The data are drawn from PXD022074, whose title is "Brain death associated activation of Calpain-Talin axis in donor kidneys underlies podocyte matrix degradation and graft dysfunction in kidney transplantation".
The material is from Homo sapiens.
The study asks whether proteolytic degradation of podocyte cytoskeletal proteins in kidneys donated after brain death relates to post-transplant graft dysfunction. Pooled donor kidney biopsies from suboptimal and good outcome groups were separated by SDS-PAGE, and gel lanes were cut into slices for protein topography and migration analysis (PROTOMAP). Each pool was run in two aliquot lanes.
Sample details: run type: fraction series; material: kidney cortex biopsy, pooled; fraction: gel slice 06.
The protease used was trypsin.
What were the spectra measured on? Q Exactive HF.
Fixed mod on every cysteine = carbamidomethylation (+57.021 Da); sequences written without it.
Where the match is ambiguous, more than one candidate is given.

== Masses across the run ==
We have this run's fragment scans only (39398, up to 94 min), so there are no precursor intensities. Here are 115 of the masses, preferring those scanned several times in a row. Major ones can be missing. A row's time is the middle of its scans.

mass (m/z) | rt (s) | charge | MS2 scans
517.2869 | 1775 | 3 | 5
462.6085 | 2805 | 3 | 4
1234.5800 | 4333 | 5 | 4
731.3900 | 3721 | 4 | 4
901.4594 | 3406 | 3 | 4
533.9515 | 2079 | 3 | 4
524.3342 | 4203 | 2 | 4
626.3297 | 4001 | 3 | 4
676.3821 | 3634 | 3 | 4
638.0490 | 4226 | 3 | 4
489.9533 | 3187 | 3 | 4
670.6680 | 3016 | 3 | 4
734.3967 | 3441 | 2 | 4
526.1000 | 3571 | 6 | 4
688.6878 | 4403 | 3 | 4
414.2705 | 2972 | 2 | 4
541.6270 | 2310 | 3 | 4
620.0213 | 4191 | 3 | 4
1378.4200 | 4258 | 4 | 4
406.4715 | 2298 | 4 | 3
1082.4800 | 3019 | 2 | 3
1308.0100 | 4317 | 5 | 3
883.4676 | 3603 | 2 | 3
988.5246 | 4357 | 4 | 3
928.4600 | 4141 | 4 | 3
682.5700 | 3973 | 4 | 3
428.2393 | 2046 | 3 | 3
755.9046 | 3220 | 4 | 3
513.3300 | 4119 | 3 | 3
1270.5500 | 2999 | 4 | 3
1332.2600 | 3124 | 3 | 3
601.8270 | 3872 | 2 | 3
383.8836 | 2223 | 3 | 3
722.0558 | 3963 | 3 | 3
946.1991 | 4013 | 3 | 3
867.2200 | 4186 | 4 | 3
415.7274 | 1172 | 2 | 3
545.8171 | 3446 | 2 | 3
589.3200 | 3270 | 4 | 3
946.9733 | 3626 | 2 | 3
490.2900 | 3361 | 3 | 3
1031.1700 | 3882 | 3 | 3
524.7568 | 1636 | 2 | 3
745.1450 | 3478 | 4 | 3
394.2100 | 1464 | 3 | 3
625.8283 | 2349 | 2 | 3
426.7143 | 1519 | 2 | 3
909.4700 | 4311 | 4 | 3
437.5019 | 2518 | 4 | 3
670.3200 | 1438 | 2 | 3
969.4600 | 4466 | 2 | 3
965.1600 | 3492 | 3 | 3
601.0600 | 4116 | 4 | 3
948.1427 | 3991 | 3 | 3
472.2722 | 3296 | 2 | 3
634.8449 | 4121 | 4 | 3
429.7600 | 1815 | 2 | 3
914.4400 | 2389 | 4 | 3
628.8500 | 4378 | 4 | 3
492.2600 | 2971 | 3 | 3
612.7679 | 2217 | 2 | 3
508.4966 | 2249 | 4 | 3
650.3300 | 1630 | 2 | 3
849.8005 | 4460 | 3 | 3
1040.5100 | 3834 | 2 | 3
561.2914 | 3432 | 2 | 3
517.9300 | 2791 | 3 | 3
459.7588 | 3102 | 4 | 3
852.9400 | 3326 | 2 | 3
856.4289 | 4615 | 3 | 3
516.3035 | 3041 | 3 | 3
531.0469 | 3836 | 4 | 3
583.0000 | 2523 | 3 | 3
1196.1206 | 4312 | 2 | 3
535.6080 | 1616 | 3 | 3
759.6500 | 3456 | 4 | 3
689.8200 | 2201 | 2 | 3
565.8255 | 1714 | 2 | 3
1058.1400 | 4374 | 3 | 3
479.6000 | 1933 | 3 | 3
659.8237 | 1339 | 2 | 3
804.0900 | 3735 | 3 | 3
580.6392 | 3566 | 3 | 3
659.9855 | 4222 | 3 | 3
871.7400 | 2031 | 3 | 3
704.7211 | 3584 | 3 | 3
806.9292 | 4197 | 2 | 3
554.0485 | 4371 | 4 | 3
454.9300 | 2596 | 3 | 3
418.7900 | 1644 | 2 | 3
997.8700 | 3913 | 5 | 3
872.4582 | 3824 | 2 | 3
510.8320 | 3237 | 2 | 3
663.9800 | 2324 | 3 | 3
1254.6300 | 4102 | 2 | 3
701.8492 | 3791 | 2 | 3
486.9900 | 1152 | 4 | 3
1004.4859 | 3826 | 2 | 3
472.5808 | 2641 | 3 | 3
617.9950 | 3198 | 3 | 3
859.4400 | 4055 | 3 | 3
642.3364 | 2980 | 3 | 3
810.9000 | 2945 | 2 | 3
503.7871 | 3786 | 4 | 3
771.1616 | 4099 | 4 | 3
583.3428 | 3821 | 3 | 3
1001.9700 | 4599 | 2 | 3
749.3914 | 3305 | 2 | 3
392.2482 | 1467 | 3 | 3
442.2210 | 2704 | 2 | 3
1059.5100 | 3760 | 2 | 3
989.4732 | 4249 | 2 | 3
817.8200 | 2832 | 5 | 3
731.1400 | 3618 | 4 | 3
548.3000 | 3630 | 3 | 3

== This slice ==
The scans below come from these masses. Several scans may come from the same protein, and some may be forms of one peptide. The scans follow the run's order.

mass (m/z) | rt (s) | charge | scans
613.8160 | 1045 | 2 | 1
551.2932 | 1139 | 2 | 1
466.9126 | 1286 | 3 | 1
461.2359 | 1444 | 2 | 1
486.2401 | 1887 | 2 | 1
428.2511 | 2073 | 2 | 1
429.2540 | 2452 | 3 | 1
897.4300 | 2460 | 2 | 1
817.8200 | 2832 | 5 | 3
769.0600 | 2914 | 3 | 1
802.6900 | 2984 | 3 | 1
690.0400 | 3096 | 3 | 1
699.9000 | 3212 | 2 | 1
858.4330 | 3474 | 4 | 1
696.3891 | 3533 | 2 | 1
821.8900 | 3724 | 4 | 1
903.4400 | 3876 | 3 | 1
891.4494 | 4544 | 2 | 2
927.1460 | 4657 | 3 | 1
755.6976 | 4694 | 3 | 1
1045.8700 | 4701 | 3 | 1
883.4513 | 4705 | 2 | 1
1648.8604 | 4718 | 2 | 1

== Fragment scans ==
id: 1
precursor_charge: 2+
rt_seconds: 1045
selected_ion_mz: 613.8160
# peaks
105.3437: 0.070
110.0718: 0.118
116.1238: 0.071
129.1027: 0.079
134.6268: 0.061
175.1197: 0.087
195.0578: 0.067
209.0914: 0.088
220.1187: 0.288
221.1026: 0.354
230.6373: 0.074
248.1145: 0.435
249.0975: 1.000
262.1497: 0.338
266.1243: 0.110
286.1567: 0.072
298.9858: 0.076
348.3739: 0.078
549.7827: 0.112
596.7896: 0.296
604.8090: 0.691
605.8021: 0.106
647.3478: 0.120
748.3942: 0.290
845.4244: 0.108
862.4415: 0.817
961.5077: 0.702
Top candidate: QHVNTKQESR
Probability correct: 99%
From: Integrin alpha-6 (ITGA6, P23229)
Marked peaks: 110.0718 -> Imm-H; 175.1197 -> y1+; 248.1145 -> b2-H2O+; 249.0975 -> b2-NH3+; 262.1497 -> y2+; 266.1243 -> b2+; 549.7827 -> y9++; 604.8090 -> precursor-H2O++; 647.3478 -> y5+; 748.3942 -> y6+; 845.4244 -> y7-NH3+; 862.4415 -> y7+; 961.5077 -> y8+

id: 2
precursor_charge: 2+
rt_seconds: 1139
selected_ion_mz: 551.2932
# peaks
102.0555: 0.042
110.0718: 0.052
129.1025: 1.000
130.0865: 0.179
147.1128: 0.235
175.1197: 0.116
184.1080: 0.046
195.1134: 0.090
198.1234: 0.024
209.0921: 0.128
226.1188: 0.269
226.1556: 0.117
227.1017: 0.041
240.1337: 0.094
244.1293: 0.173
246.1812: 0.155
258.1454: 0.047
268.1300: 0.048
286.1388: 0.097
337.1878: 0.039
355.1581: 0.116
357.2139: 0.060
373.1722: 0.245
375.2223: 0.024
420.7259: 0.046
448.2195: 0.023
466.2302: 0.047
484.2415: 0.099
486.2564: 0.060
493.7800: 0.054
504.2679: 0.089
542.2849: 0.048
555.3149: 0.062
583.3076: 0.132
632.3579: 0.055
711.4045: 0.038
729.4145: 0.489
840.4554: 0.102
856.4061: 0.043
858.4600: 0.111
Top candidate: DKEPKEEVK
Probability correct: 99%
From: Caldesmon (CALD1, Q05682)
Marked peaks: 102.0555 -> Imm-E; 129.1025 -> y1-H2O+; 130.0865 -> y1-NH3+; 147.1128 -> y1+; 226.1188 -> b2-H2O+; 226.1556 -> PK internal; 227.1017 -> b2-NH3+; 240.1337 -> KE-H2O internal; 244.1293 -> b2+; 246.1812 -> y2+; 258.1454 -> KE internal; 355.1581 -> b3-H2O+; 357.2139 -> y3-H2O+; 373.1722 -> b3+; 375.2223 -> y3+; 420.7259 -> y7-H2O++; 484.2415 -> EPKE internal; 486.2564 -> y4-H2O+; 493.7800 -> y8++; 504.2679 -> y4+; 542.2849 -> precursor-H2O++; 583.3076 -> PKEEV internal; 632.3579 -> y5+; 711.4045 -> y6-H2O+; 729.4145 -> y6+; 856.4061 -> b7+; 858.4600 -> y7+

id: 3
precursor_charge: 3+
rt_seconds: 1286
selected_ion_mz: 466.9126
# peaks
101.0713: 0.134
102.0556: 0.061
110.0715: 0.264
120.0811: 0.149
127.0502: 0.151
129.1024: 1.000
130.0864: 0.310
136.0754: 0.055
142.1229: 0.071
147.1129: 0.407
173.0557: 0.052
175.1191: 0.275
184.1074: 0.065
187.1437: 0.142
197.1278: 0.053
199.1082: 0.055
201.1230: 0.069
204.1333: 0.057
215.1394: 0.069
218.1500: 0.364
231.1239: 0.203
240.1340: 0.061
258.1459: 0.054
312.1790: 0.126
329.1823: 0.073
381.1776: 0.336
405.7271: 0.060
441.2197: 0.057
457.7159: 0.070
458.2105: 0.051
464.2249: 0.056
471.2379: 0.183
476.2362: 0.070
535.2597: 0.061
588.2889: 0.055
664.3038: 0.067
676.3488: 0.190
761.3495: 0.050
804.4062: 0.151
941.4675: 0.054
Top candidate: LTDKHQSIEEAK
Probability correct: 99%
From: Rho-associated protein kinase 1 (ROCK1, Q13464)
Marked peaks: 101.0713 -> Imm-Q; 102.0556 -> Imm-E; 110.0715 -> Imm-H; 129.1024 -> y1-H2O+; 130.0864 -> y1-NH3+; 147.1129 -> y1+; 187.1437 -> a2+; 197.1278 -> b2-H2O+; 201.1230 -> y2-NH3+; 215.1394 -> b2+; 218.1500 -> y2+; 329.1823 -> y3-H2O+; 471.2379 -> y8++; 476.2362 -> y4+; 676.3488 -> y6+; 804.4062 -> y7+; 941.4675 -> y8+

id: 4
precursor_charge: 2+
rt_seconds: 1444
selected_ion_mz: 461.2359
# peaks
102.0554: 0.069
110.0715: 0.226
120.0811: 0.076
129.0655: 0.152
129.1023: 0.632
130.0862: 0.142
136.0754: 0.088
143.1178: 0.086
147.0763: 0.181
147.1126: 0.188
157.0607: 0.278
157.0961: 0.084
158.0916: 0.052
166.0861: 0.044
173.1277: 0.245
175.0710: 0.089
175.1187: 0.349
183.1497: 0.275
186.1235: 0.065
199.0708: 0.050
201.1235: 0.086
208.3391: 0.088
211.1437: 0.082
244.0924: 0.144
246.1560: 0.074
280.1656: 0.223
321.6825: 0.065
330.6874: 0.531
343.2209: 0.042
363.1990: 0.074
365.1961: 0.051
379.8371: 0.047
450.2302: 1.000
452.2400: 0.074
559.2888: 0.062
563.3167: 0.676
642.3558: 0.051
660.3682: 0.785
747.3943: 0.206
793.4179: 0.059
Top candidate: SSSPLSSTR
Probability correct: 99%
From: Endonuclease domain-containing 1 protein (ENDOD1, O94919)
Marked peaks: 147.0763 -> a2+; 157.0607 -> b2-H2O+; 158.0916 -> y1-NH3+; 173.1277 -> LS-CO internal; 175.0710 -> b2+; 175.1187 -> y1+; 183.1497 -> PL-CO internal; 201.1235 -> LS internal; 211.1437 -> PL internal; 244.0924 -> b3-H2O+; 321.6825 -> y6-H2O++; 330.6874 -> y6++; 363.1990 -> y3+; 365.1961 -> y7-H2O++; 450.2302 -> y4+; 563.3167 -> y5+; 642.3558 -> y6-H2O+; 660.3682 -> y6+; 747.3943 -> y7+

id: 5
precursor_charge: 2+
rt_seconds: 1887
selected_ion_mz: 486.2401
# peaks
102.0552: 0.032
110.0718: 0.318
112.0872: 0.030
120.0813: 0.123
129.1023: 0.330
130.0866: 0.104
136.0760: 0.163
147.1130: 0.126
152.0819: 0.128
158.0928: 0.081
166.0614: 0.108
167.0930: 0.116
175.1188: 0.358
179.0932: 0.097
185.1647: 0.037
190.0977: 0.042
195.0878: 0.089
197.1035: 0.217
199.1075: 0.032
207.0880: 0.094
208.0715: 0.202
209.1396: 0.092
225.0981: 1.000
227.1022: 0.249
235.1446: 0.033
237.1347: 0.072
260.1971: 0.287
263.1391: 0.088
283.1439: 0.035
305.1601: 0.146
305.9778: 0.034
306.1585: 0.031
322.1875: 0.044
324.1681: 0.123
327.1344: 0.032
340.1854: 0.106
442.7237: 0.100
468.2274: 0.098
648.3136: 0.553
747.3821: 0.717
Top candidate: SHVYYFR
Probability correct: 98%
From: FERM, ARHGEF and pleckstrin domain-containing protein 1 (FARP1, Q9Y4F1)
Marked peaks: 110.0718 -> Imm-H; 112.0872 -> Imm-R-NH3; 120.0813 -> Imm-F; 136.0760 -> Imm-Y; 158.0928 -> y1-NH3+; 175.1188 -> y1+; 197.1035 -> a2+; 207.0880 -> b2-H2O+; 209.1396 -> HV-CO internal; 225.0981 -> b2+; 235.1446 -> VY-CO internal; 237.1347 -> HV internal; 263.1391 -> VY internal; 305.1601 -> y2-NH3+; 306.1585 -> b3-H2O+; 322.1875 -> y2+; 324.1681 -> b3+; 327.1344 -> YY internal; 442.7237 -> y6++; 468.2274 -> y3-NH3+; 648.3136 -> y4+; 747.3821 -> y5+

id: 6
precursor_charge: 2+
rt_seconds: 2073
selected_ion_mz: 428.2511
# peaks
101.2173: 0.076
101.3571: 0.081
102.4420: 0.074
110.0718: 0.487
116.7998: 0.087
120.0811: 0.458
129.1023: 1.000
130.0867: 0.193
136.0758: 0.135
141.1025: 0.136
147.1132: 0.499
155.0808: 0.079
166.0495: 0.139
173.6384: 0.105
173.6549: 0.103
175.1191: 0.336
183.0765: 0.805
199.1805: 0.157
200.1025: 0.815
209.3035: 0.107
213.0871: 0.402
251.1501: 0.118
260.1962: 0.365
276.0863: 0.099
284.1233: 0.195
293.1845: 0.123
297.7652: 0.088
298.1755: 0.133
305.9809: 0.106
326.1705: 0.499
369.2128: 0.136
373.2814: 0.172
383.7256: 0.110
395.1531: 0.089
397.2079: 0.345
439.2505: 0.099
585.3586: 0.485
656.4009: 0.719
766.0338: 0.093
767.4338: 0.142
Top candidate: AQAPDILK
Probability correct: 98%
From: Sodium-dependent phosphate transport protein 2C (SLC34A3, Q8N130)
Marked peaks: 129.1023 -> y1-H2O+; 130.0867 -> y1-NH3+; 147.1132 -> y1+; 183.0765 -> b2-NH3+; 200.1025 -> b2+; 213.0871 -> PD internal; 260.1962 -> y2+; 284.1233 -> APD internal; 293.1845 -> y5++; 326.1705 -> PDI internal; 373.2814 -> y3+; 383.7256 -> y7-H2O++; 397.2079 -> APDI internal; 585.3586 -> y5+; 656.4009 -> y6+; 767.4338 -> y7-NH3+

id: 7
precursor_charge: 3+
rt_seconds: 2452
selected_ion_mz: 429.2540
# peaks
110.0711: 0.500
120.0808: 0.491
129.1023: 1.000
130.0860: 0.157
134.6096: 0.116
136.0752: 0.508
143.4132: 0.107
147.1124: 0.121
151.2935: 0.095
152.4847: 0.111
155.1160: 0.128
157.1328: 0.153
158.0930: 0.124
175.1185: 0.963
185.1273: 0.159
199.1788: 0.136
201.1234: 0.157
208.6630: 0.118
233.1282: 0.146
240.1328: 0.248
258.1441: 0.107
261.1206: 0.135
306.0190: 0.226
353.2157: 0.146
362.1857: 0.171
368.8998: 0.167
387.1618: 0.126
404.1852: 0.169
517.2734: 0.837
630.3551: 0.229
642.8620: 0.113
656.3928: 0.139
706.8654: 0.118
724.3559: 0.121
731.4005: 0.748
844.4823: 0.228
Top candidate: LAEKLTILNDR
Probability correct: 99%
From: Nck-associated protein 1 (NCKAP1, Q9Y2A7) (or a close relative)
Marked peaks: 157.1328 -> a2+; 158.0930 -> y1-NH3+; 175.1185 -> y1+; 185.1273 -> b2+; 240.1328 -> EK-H2O internal; 258.1441 -> EK internal; 387.1618 -> y3-NH3+; 404.1852 -> y3+; 517.2734 -> y4+; 630.3551 -> y5+; 656.3928 -> b6+; 731.4005 -> y6+; 844.4823 -> y7+

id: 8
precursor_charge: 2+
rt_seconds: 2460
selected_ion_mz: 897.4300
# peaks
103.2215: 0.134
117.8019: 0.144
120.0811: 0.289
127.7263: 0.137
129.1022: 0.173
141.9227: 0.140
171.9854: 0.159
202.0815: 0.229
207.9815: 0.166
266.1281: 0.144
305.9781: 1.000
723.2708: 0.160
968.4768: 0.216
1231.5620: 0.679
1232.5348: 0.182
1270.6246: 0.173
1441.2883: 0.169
Top candidate: NSLTFPDDNDISKEAK
Probability correct: 60%
From: Rho-associated protein kinase 1 (ROCK1, Q13464), if the peptide is right
Marked peaks: 120.0811 -> Imm-F; 129.1022 -> y1-H2O+; 202.0815 -> b2+; 1231.5620 -> y11+; 1232.5348 -> b11+

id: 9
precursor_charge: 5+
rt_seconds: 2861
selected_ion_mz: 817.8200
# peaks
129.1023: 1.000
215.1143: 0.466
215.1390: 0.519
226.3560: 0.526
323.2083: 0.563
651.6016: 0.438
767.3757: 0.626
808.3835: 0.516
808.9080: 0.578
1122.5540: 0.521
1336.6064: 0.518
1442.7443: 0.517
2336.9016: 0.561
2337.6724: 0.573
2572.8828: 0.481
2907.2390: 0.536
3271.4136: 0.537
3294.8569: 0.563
Top candidate: no confident match

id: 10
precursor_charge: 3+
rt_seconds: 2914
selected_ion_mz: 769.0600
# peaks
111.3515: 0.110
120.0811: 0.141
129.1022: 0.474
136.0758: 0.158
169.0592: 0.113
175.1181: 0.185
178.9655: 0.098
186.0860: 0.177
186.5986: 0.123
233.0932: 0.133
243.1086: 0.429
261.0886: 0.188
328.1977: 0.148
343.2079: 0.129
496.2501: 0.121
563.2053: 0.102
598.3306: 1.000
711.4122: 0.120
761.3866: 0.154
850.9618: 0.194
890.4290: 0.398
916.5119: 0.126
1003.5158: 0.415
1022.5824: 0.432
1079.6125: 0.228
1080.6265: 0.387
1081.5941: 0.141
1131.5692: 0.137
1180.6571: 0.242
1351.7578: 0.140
Top candidate: MEDEVKNLTLQLEQESNKR at M+1
Probability correct: 90%
From: Rho-associated protein kinase 1 (ROCK1, Q13464)
Marked peaks: 175.1181 -> y1+; 233.0932 -> a2+; 261.0886 -> b2+; 761.3866 -> y6+; 850.9618 -> y14++; 890.4290 -> y7+; 1003.5158 -> y8+; 1131.5692 -> y9+

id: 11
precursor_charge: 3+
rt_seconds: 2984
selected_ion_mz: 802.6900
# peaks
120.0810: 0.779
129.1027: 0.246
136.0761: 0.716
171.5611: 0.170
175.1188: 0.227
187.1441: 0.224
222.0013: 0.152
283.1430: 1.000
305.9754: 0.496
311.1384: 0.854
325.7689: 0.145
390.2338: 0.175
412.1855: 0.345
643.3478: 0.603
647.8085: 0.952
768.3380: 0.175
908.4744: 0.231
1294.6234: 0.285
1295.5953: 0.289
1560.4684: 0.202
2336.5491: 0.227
Top candidate: FYTMYFEEPDSSGHAGGPVSAR at M+1
Probability correct: 90%
From: Ectonucleotide pyrophosphatase/phosphodiesterase family member 3 (ENPP3, O14638)
Marked peaks: 120.0810 -> Imm-F; 136.0761 -> Imm-Y; 175.1188 -> y1+; 283.1430 -> a2+; 311.1384 -> b2+; 412.1855 -> b3+; 643.3478 -> y7+; 647.8085 -> y14++; 768.3380 -> y16-NH3++; 908.4744 -> y10+

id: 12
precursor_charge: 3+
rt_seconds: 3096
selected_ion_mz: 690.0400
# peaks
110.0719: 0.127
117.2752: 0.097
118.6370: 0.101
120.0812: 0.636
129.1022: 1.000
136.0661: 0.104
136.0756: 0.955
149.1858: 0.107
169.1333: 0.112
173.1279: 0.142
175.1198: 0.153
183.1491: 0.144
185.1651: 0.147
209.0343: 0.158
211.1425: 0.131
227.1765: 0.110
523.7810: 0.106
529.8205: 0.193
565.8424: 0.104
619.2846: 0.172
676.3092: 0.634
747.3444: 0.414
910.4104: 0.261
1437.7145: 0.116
Top candidate: SKKYPLLLDVYAGPCSQK at M+1
Probability correct: 90%
From: Dipeptidyl peptidase 4 (DPP4, P27487)
Marked peaks: 129.1022 -> y1-H2O+; 136.0756 -> Imm-Y; 183.1491 -> PL-CO internal; 211.1425 -> PL internal; 227.1765 -> LL internal; 529.8205 -> b9++; 619.2846 -> y5+; 676.3092 -> y6+; 747.3444 -> y7+; 910.4104 -> y8+

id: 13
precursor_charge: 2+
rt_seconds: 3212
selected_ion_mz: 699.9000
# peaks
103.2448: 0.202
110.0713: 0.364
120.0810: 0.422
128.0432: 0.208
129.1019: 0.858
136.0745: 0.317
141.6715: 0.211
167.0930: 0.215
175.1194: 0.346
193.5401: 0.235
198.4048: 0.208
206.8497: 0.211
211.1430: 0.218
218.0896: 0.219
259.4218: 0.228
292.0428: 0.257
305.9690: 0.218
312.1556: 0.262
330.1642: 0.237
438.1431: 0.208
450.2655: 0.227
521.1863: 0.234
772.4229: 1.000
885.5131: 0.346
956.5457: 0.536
Top candidate: LSELALGAASLTPR
Probability correct: 90%
From: Sodium-dependent phosphate transport protein 2C (SLC34A3, Q8N130)
Marked peaks: 175.1194 -> y1+; 312.1556 -> b3-H2O+; 330.1642 -> b3+; 772.4229 -> y8+; 885.5131 -> y9+; 956.5457 -> y10+

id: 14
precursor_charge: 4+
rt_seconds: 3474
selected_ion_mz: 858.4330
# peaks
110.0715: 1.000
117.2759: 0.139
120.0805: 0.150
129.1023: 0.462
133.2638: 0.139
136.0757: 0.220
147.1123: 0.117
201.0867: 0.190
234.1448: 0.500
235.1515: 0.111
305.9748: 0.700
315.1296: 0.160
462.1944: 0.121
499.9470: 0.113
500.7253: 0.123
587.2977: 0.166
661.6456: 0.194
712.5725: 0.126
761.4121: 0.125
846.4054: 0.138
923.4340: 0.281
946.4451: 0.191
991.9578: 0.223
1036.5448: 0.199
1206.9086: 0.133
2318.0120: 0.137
Top candidate: AENFKQVEYLLIHGTADDNVHFQQSAQISK
Probability correct: 90%
From: Dipeptidyl peptidase 4 (DPP4, P27487)
Marked peaks: 110.0715 -> Imm-H; 120.0805 -> Imm-F; 129.1023 -> y1-H2O+; 136.0757 -> Imm-Y; 147.1123 -> y1+; 201.0867 -> b2+; 234.1448 -> y2+; 315.1296 -> b3+; 462.1944 -> b4+; 587.2977 -> y10++; 661.6456 -> y18+++; 761.4121 -> y7+; 923.4340 -> y17++; 946.4451 -> b8+; 991.9578 -> y18++; 1036.5448 -> y9+

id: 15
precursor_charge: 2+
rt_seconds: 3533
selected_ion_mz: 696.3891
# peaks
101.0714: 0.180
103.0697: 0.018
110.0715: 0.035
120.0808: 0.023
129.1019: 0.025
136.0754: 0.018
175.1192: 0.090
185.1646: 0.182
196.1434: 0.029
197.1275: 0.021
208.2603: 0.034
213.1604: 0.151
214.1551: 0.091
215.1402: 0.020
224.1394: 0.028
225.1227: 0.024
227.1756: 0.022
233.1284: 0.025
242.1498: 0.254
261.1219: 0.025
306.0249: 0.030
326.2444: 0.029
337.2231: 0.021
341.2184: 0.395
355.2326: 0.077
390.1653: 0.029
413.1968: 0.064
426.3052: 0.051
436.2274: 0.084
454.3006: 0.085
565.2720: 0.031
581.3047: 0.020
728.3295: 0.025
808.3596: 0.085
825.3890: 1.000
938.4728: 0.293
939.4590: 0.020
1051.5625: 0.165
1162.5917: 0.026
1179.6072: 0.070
Top candidate: VLQIIPYEFNR
Probability correct: 99%
From: Receptor-type tyrosine-protein phosphatase alpha (PTPRA, P18433)
Marked peaks: 101.0714 -> Imm-Q; 120.0808 -> Imm-F; 136.0754 -> Imm-Y; 175.1192 -> y1+; 185.1646 -> a2+; 213.1604 -> b2+; 214.1551 -> LQ-CO internal; 227.1756 -> II internal; 233.1284 -> PY-CO internal; 242.1498 -> LQ internal; 261.1219 -> PY internal; 341.2184 -> b3+; 355.2326 -> LQI internal; 390.1653 -> PYE internal; 413.1968 -> y6++; 426.3052 -> a4+; 436.2274 -> y3+; 454.3006 -> b4+; 565.2720 -> y4+; 581.3047 -> y9-H2O++; 728.3295 -> y5+; 808.3596 -> y6-NH3+; 825.3890 -> y6+; 938.4728 -> y7+; 1051.5625 -> y8+; 1162.5917 -> y9-NH3+; 1179.6072 -> y9+

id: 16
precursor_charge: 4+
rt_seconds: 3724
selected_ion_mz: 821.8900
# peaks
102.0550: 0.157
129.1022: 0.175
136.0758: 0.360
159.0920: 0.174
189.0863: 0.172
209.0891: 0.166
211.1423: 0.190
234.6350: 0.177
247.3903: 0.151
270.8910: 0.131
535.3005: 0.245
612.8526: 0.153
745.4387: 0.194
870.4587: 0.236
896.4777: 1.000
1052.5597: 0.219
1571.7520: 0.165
Top candidate: VHGQLPLYGM[Oxidation]TIEESEDEWGVPHCLTLR at M+2
Probability correct: 60%
From: FERM, ARHGEF and pleckstrin domain-containing protein 1 (FARP1, Q9Y4F1), if the peptide is right
Marked peaks: 102.0550 -> Imm-E; 136.0758 -> Imm-Y; 159.0920 -> Imm-W; 211.1423 -> LP internal; 535.3005 -> b5+; 745.4387 -> b7+; 896.4777 -> y7+; 1052.5597 -> y9+

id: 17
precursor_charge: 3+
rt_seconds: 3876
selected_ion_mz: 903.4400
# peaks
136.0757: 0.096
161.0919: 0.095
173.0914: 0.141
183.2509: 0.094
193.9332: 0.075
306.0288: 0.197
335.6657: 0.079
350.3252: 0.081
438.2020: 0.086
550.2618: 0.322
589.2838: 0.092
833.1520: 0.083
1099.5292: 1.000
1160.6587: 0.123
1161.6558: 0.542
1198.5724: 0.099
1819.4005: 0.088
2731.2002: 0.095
Top candidate: TSDSQYDALITSNLVPMYEEFRK at M+1
Probability correct: 55%
From: Ectonucleotide pyrophosphatase/phosphodiesterase family member 3 (ENPP3, O14638), if the peptide is right
Marked peaks: 136.0757 -> Imm-Y; 161.0919 -> a2+; 550.2618 -> y8++; 1099.5292 -> y8+; 1198.5724 -> y9+

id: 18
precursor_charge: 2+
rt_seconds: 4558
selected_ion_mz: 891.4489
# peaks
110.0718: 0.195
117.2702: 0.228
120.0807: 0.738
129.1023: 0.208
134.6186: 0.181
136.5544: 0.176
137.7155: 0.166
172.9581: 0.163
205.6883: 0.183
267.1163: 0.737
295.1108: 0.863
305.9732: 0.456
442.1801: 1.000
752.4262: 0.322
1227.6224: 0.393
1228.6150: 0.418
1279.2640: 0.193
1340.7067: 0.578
Top candidate: M[Oxidation]FFLFNDVLLYTSR
Probability correct: 90%
From: FERM, ARHGEF and pleckstrin domain-containing protein 1 (FARP1, Q9Y4F1)
Marked peaks: 120.0807 -> Imm-F; 267.1163 -> a2+; 295.1108 -> b2+; 442.1801 -> b3+; 752.4262 -> y6+; 1227.6224 -> y10+; 1228.6150 -> y10+ M+1; 1340.7067 -> y11+

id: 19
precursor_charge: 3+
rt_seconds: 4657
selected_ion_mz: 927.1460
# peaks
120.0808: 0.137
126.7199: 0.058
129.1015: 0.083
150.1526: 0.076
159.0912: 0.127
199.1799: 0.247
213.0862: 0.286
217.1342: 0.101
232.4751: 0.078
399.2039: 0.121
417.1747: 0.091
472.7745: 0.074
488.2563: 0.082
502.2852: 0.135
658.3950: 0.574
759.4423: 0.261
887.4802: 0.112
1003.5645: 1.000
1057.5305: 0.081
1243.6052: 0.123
Top candidate: LITQFHFTSWPDFGVPFTPIGMLK
Probability correct: 60%
From: Receptor-type tyrosine-protein phosphatase alpha (PTPRA, P18433), if the peptide is right
Marked peaks: 120.0808 -> Imm-F; 129.1015 -> y1-H2O+; 159.0912 -> Imm-W; 199.1799 -> a2+; 213.0862 -> PD internal; 399.2039 -> PIGM internal; 417.1747 -> PDFG internal; 502.2852 -> y9++; 658.3950 -> y6+; 759.4423 -> y7+; 887.4802 -> b7+; 1003.5645 -> y9+

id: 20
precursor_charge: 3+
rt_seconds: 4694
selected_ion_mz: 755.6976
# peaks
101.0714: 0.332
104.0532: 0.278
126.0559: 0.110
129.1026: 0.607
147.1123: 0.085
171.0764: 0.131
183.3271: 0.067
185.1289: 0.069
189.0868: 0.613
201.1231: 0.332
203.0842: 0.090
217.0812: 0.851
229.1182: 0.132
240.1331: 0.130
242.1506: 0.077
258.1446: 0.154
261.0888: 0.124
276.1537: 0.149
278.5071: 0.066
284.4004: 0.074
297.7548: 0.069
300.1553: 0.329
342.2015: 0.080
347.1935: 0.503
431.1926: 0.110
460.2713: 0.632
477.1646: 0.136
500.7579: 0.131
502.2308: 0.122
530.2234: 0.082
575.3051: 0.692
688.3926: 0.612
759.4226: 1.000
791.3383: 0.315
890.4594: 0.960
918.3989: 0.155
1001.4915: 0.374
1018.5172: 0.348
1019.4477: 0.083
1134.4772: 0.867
Top candidate: SEMEKWVEDIQMAIDLAEK
Probability correct: 99%
From: FERM, ARHGEF and pleckstrin domain-containing protein 1 (FARP1, Q9Y4F1)
Marked peaks: 101.0714 -> Imm-Q; 104.0532 -> Imm-M; 129.1026 -> y1-H2O+; 147.1123 -> y1+; 185.1289 -> AI internal; 189.0868 -> a2+; 201.1231 -> VE-CO internal; 203.0842 -> MA internal; 217.0812 -> b2+; 229.1182 -> VE internal; 242.1506 -> IQ internal; 258.1446 -> y2-H2O+; 261.0888 -> EM internal; 276.1537 -> y2+; 300.1553 -> AID internal; 342.2015 -> IDL internal; 347.1935 -> y3+; 431.1926 -> MAID internal; 460.2713 -> y4+; 477.1646 -> b4+; 500.7579 -> y9-H2O++; 530.2234 -> WVED internal; 575.3051 -> y5+; 688.3926 -> y6+; 759.4226 -> y7+; 791.3383 -> b6+; 890.4594 -> y8+; 1001.4915 -> y9-NH3+; 1018.5172 -> y9+; 1019.4477 -> b8+; 1134.4772 -> b9+

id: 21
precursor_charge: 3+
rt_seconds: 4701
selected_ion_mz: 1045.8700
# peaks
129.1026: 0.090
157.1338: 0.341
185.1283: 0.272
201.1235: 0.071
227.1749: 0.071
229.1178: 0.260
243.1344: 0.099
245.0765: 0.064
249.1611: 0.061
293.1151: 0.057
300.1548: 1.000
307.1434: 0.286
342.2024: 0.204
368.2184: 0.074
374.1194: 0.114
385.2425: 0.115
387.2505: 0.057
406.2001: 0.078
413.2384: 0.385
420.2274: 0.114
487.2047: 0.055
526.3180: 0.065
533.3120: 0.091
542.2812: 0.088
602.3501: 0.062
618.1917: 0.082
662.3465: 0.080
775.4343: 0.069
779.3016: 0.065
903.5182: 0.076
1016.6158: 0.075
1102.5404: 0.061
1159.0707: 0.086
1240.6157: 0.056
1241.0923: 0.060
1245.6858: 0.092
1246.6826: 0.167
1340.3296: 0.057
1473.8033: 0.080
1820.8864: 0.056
Top candidate: ALDLLEYIDEEEDIN[Deamidated]INDLKLEILCK at M+1
Probability correct: 50%
Other candidates: ALDLLEYIDEEEDININ[Deamidated]DLKLEILCK at M+1, 40%
From: Nuclear pore complex protein Nup133 (NUP133, Q8WUM0)
Marked peaks, assuming the first: 129.1026 -> y1-H2O+; 157.1338 -> a2+; 185.1283 -> b2+; 201.1235 -> LD-CO internal; 227.1749 -> LL internal; 229.1178 -> LD internal; 243.1344 -> LE internal; 245.0765 -> DE internal; 293.1151 -> EY internal; 300.1548 -> b3+; 307.1434 -> y2+; 342.2024 -> LDL internal; 374.1194 -> DEE internal; 385.2425 -> a4+; 406.2001 -> LEY internal; 413.2384 -> b4+; 420.2274 -> y3+; 487.2047 -> IDEE internal; 526.3180 -> b5+; 533.3120 -> y4+; 662.3465 -> y5+; 775.4343 -> y6+; 903.5182 -> y7+; 1016.6158 -> y8+; 1102.5404 -> y18++; 1159.0707 -> y19++; 1240.6157 -> y20++; 1245.6858 -> y10+; 1246.6826 -> y10+ M+1; 1473.8033 -> y12+

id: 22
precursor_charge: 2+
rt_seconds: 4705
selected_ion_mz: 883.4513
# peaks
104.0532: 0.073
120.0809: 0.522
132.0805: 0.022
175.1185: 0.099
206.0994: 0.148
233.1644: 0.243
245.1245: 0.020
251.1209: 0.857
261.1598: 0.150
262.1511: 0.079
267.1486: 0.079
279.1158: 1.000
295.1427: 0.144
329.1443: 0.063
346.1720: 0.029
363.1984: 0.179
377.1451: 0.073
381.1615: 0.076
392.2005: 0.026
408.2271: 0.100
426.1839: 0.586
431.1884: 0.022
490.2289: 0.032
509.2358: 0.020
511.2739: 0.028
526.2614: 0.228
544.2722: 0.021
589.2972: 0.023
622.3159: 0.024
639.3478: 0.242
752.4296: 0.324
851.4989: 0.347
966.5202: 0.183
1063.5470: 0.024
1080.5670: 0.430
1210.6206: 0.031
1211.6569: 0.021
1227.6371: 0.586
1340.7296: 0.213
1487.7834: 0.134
Compared with scan 18, this peptide measures about 16.00 Da lighter. Recurring here: that scan's y6+, y10+ and y11+. Moved by the same mass: scan 18's b2+ to 279.1158, b3+ to 426.1839.
Top candidate: MFFLFNDVLLYTSR
Probability correct: 99%
From: FERM, ARHGEF and pleckstrin domain-containing protein 1 (FARP1, Q9Y4F1)
Marked peaks: 104.0532 -> Imm-M; 120.0809 -> Imm-F; 175.1185 -> y1+; 233.1644 -> FL-CO internal; 245.1245 -> y2-NH3+; 251.1209 -> a2+; 261.1598 -> FL internal; 262.1511 -> y2+; 267.1486 -> FF-CO internal; 279.1158 -> b2+; 295.1427 -> FF internal; 329.1443 -> NDV internal; 346.1720 -> y3-NH3+; 363.1984 -> y3+; 377.1451 -> FND internal; 408.2271 -> FFL internal; 426.1839 -> b3+; 490.2289 -> LFND internal; 509.2358 -> y4-NH3+; 526.2614 -> y4+; 622.3159 -> y5-NH3+; 639.3478 -> y5+; 752.4296 -> y6+; 851.4989 -> y7+; 966.5202 -> y8+; 1063.5470 -> y9-NH3+; 1080.5670 -> y9+; 1227.6371 -> y10+; 1340.7296 -> y11+; 1487.7834 -> y12+

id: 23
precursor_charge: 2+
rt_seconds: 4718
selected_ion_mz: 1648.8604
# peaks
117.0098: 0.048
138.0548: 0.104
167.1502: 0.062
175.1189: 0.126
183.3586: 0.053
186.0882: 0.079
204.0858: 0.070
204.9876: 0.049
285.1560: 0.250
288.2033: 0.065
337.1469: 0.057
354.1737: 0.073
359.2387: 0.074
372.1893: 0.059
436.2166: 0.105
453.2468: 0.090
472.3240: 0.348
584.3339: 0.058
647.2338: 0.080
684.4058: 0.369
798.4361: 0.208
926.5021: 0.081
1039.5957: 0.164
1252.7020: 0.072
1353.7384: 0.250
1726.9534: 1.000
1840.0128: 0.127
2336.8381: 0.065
Top candidate: GQVLSVCVEEENIIPYITNVLQNPDLALR
Probability correct: 98%
From: Clathrin heavy chain 1 (CLTC, Q00610)
Marked peaks: 175.1189 -> y1+; 186.0882 -> b2+; 285.1560 -> b3+; 288.2033 -> y2+; 359.2387 -> y3+; 453.2468 -> LQNP internal; 472.3240 -> y4+; 584.3339 -> b6+; 684.4058 -> y6+; 798.4361 -> y7+; 926.5021 -> y8+; 1039.5957 -> y9+; 1252.7020 -> y11+; 1353.7384 -> y12+; 1726.9534 -> y15+; 1840.0128 -> y16+

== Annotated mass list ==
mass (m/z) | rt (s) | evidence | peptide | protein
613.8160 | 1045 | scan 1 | QHVNTKQESR | ITGA6
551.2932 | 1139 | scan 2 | DKEPKEEVK | CALD1
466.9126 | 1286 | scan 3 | LTDKHQSIEEAK | ROCK1
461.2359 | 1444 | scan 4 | SSSPLSSTR | ENDOD1
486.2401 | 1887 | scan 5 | SHVYYFR | FARP1
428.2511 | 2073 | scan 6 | AQAPDILK | SLC34A3
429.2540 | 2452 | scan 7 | LAEKLTILNDR | NCKAP1 (or a close relative)
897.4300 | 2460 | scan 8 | NSLTFPDDNDISKEAK (uncertain) | ROCK1, if the peptide is right
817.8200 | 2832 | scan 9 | not assigned | -
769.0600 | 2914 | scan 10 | MEDEVKNLTLQLEQESNKR at M+1 | ROCK1
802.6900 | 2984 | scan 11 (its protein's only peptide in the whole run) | FYTMYFEEPDSSGHAGGPVSAR at M+1 | ENPP3 (rests on one peptide)
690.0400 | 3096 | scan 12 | SKKYPLLLDVYAGPCSQK at M+1 | DPP4
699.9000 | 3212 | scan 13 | LSELALGAASLTPR | SLC34A3
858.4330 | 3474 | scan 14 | AENFKQVEYLLIHGTADDNVHFQQSAQISK | DPP4
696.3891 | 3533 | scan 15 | VLQIIPYEFNR | PTPRA
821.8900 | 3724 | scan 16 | VHGQLPLYGM[Oxidation]TIEESEDEWGVPHCLTLR at M+2 (uncertain) | FARP1, if the peptide is right
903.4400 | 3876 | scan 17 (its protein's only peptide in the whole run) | TSDSQYDALITSNLVPMYEEFRK at M+1 (uncertain) | ENPP3, if the peptide is right (rests on one peptide)
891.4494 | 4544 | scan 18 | M[Oxidation]FFLFNDVLLYTSR | FARP1
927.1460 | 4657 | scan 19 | LITQFHFTSWPDFGVPFTPIGMLK (uncertain) | PTPRA, if the peptide is right
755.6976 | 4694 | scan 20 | SEMEKWVEDIQMAIDLAEK | FARP1
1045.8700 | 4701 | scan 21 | ALDLLEYIDEEEDIN[Deamidated]INDLKLEILCK at M+1 (uncertain) | NUP133
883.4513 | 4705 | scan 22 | MFFLFNDVLLYTSR | FARP1
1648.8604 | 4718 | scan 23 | GQVLSVCVEEENIIPYITNVLQNPDLALR | CLTC

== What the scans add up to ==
- Scans 3 and 10: 2 peptides of Rho-associated protein kinase 1 (ROCK1, Q13464). These scans cover residues 698-709 and 765-783 of its 1354 residues. Scan 8 may belong here too.
- Scans 5, 18, 20 and 22: 3 peptides of FERM, ARHGEF and pleckstrin domain-containing protein 1 (FARP1, Q9Y4F1). These scans cover residues 778-791, 842-860 and 1004-1010 of its 1045 residues. Scan 16 may belong here too.
- Scans 6 and 13: 2 peptides of Sodium-dependent phosphate transport protein 2C (SLC34A3, Q8N130). These scans cover residues 219-240 of its 599 residues.
- Scans 12 and 14: 2 peptides of Dipeptidyl peptidase 4 (DPP4, P27487). These scans cover residues 537-554 and 692-721 of its 766 residues.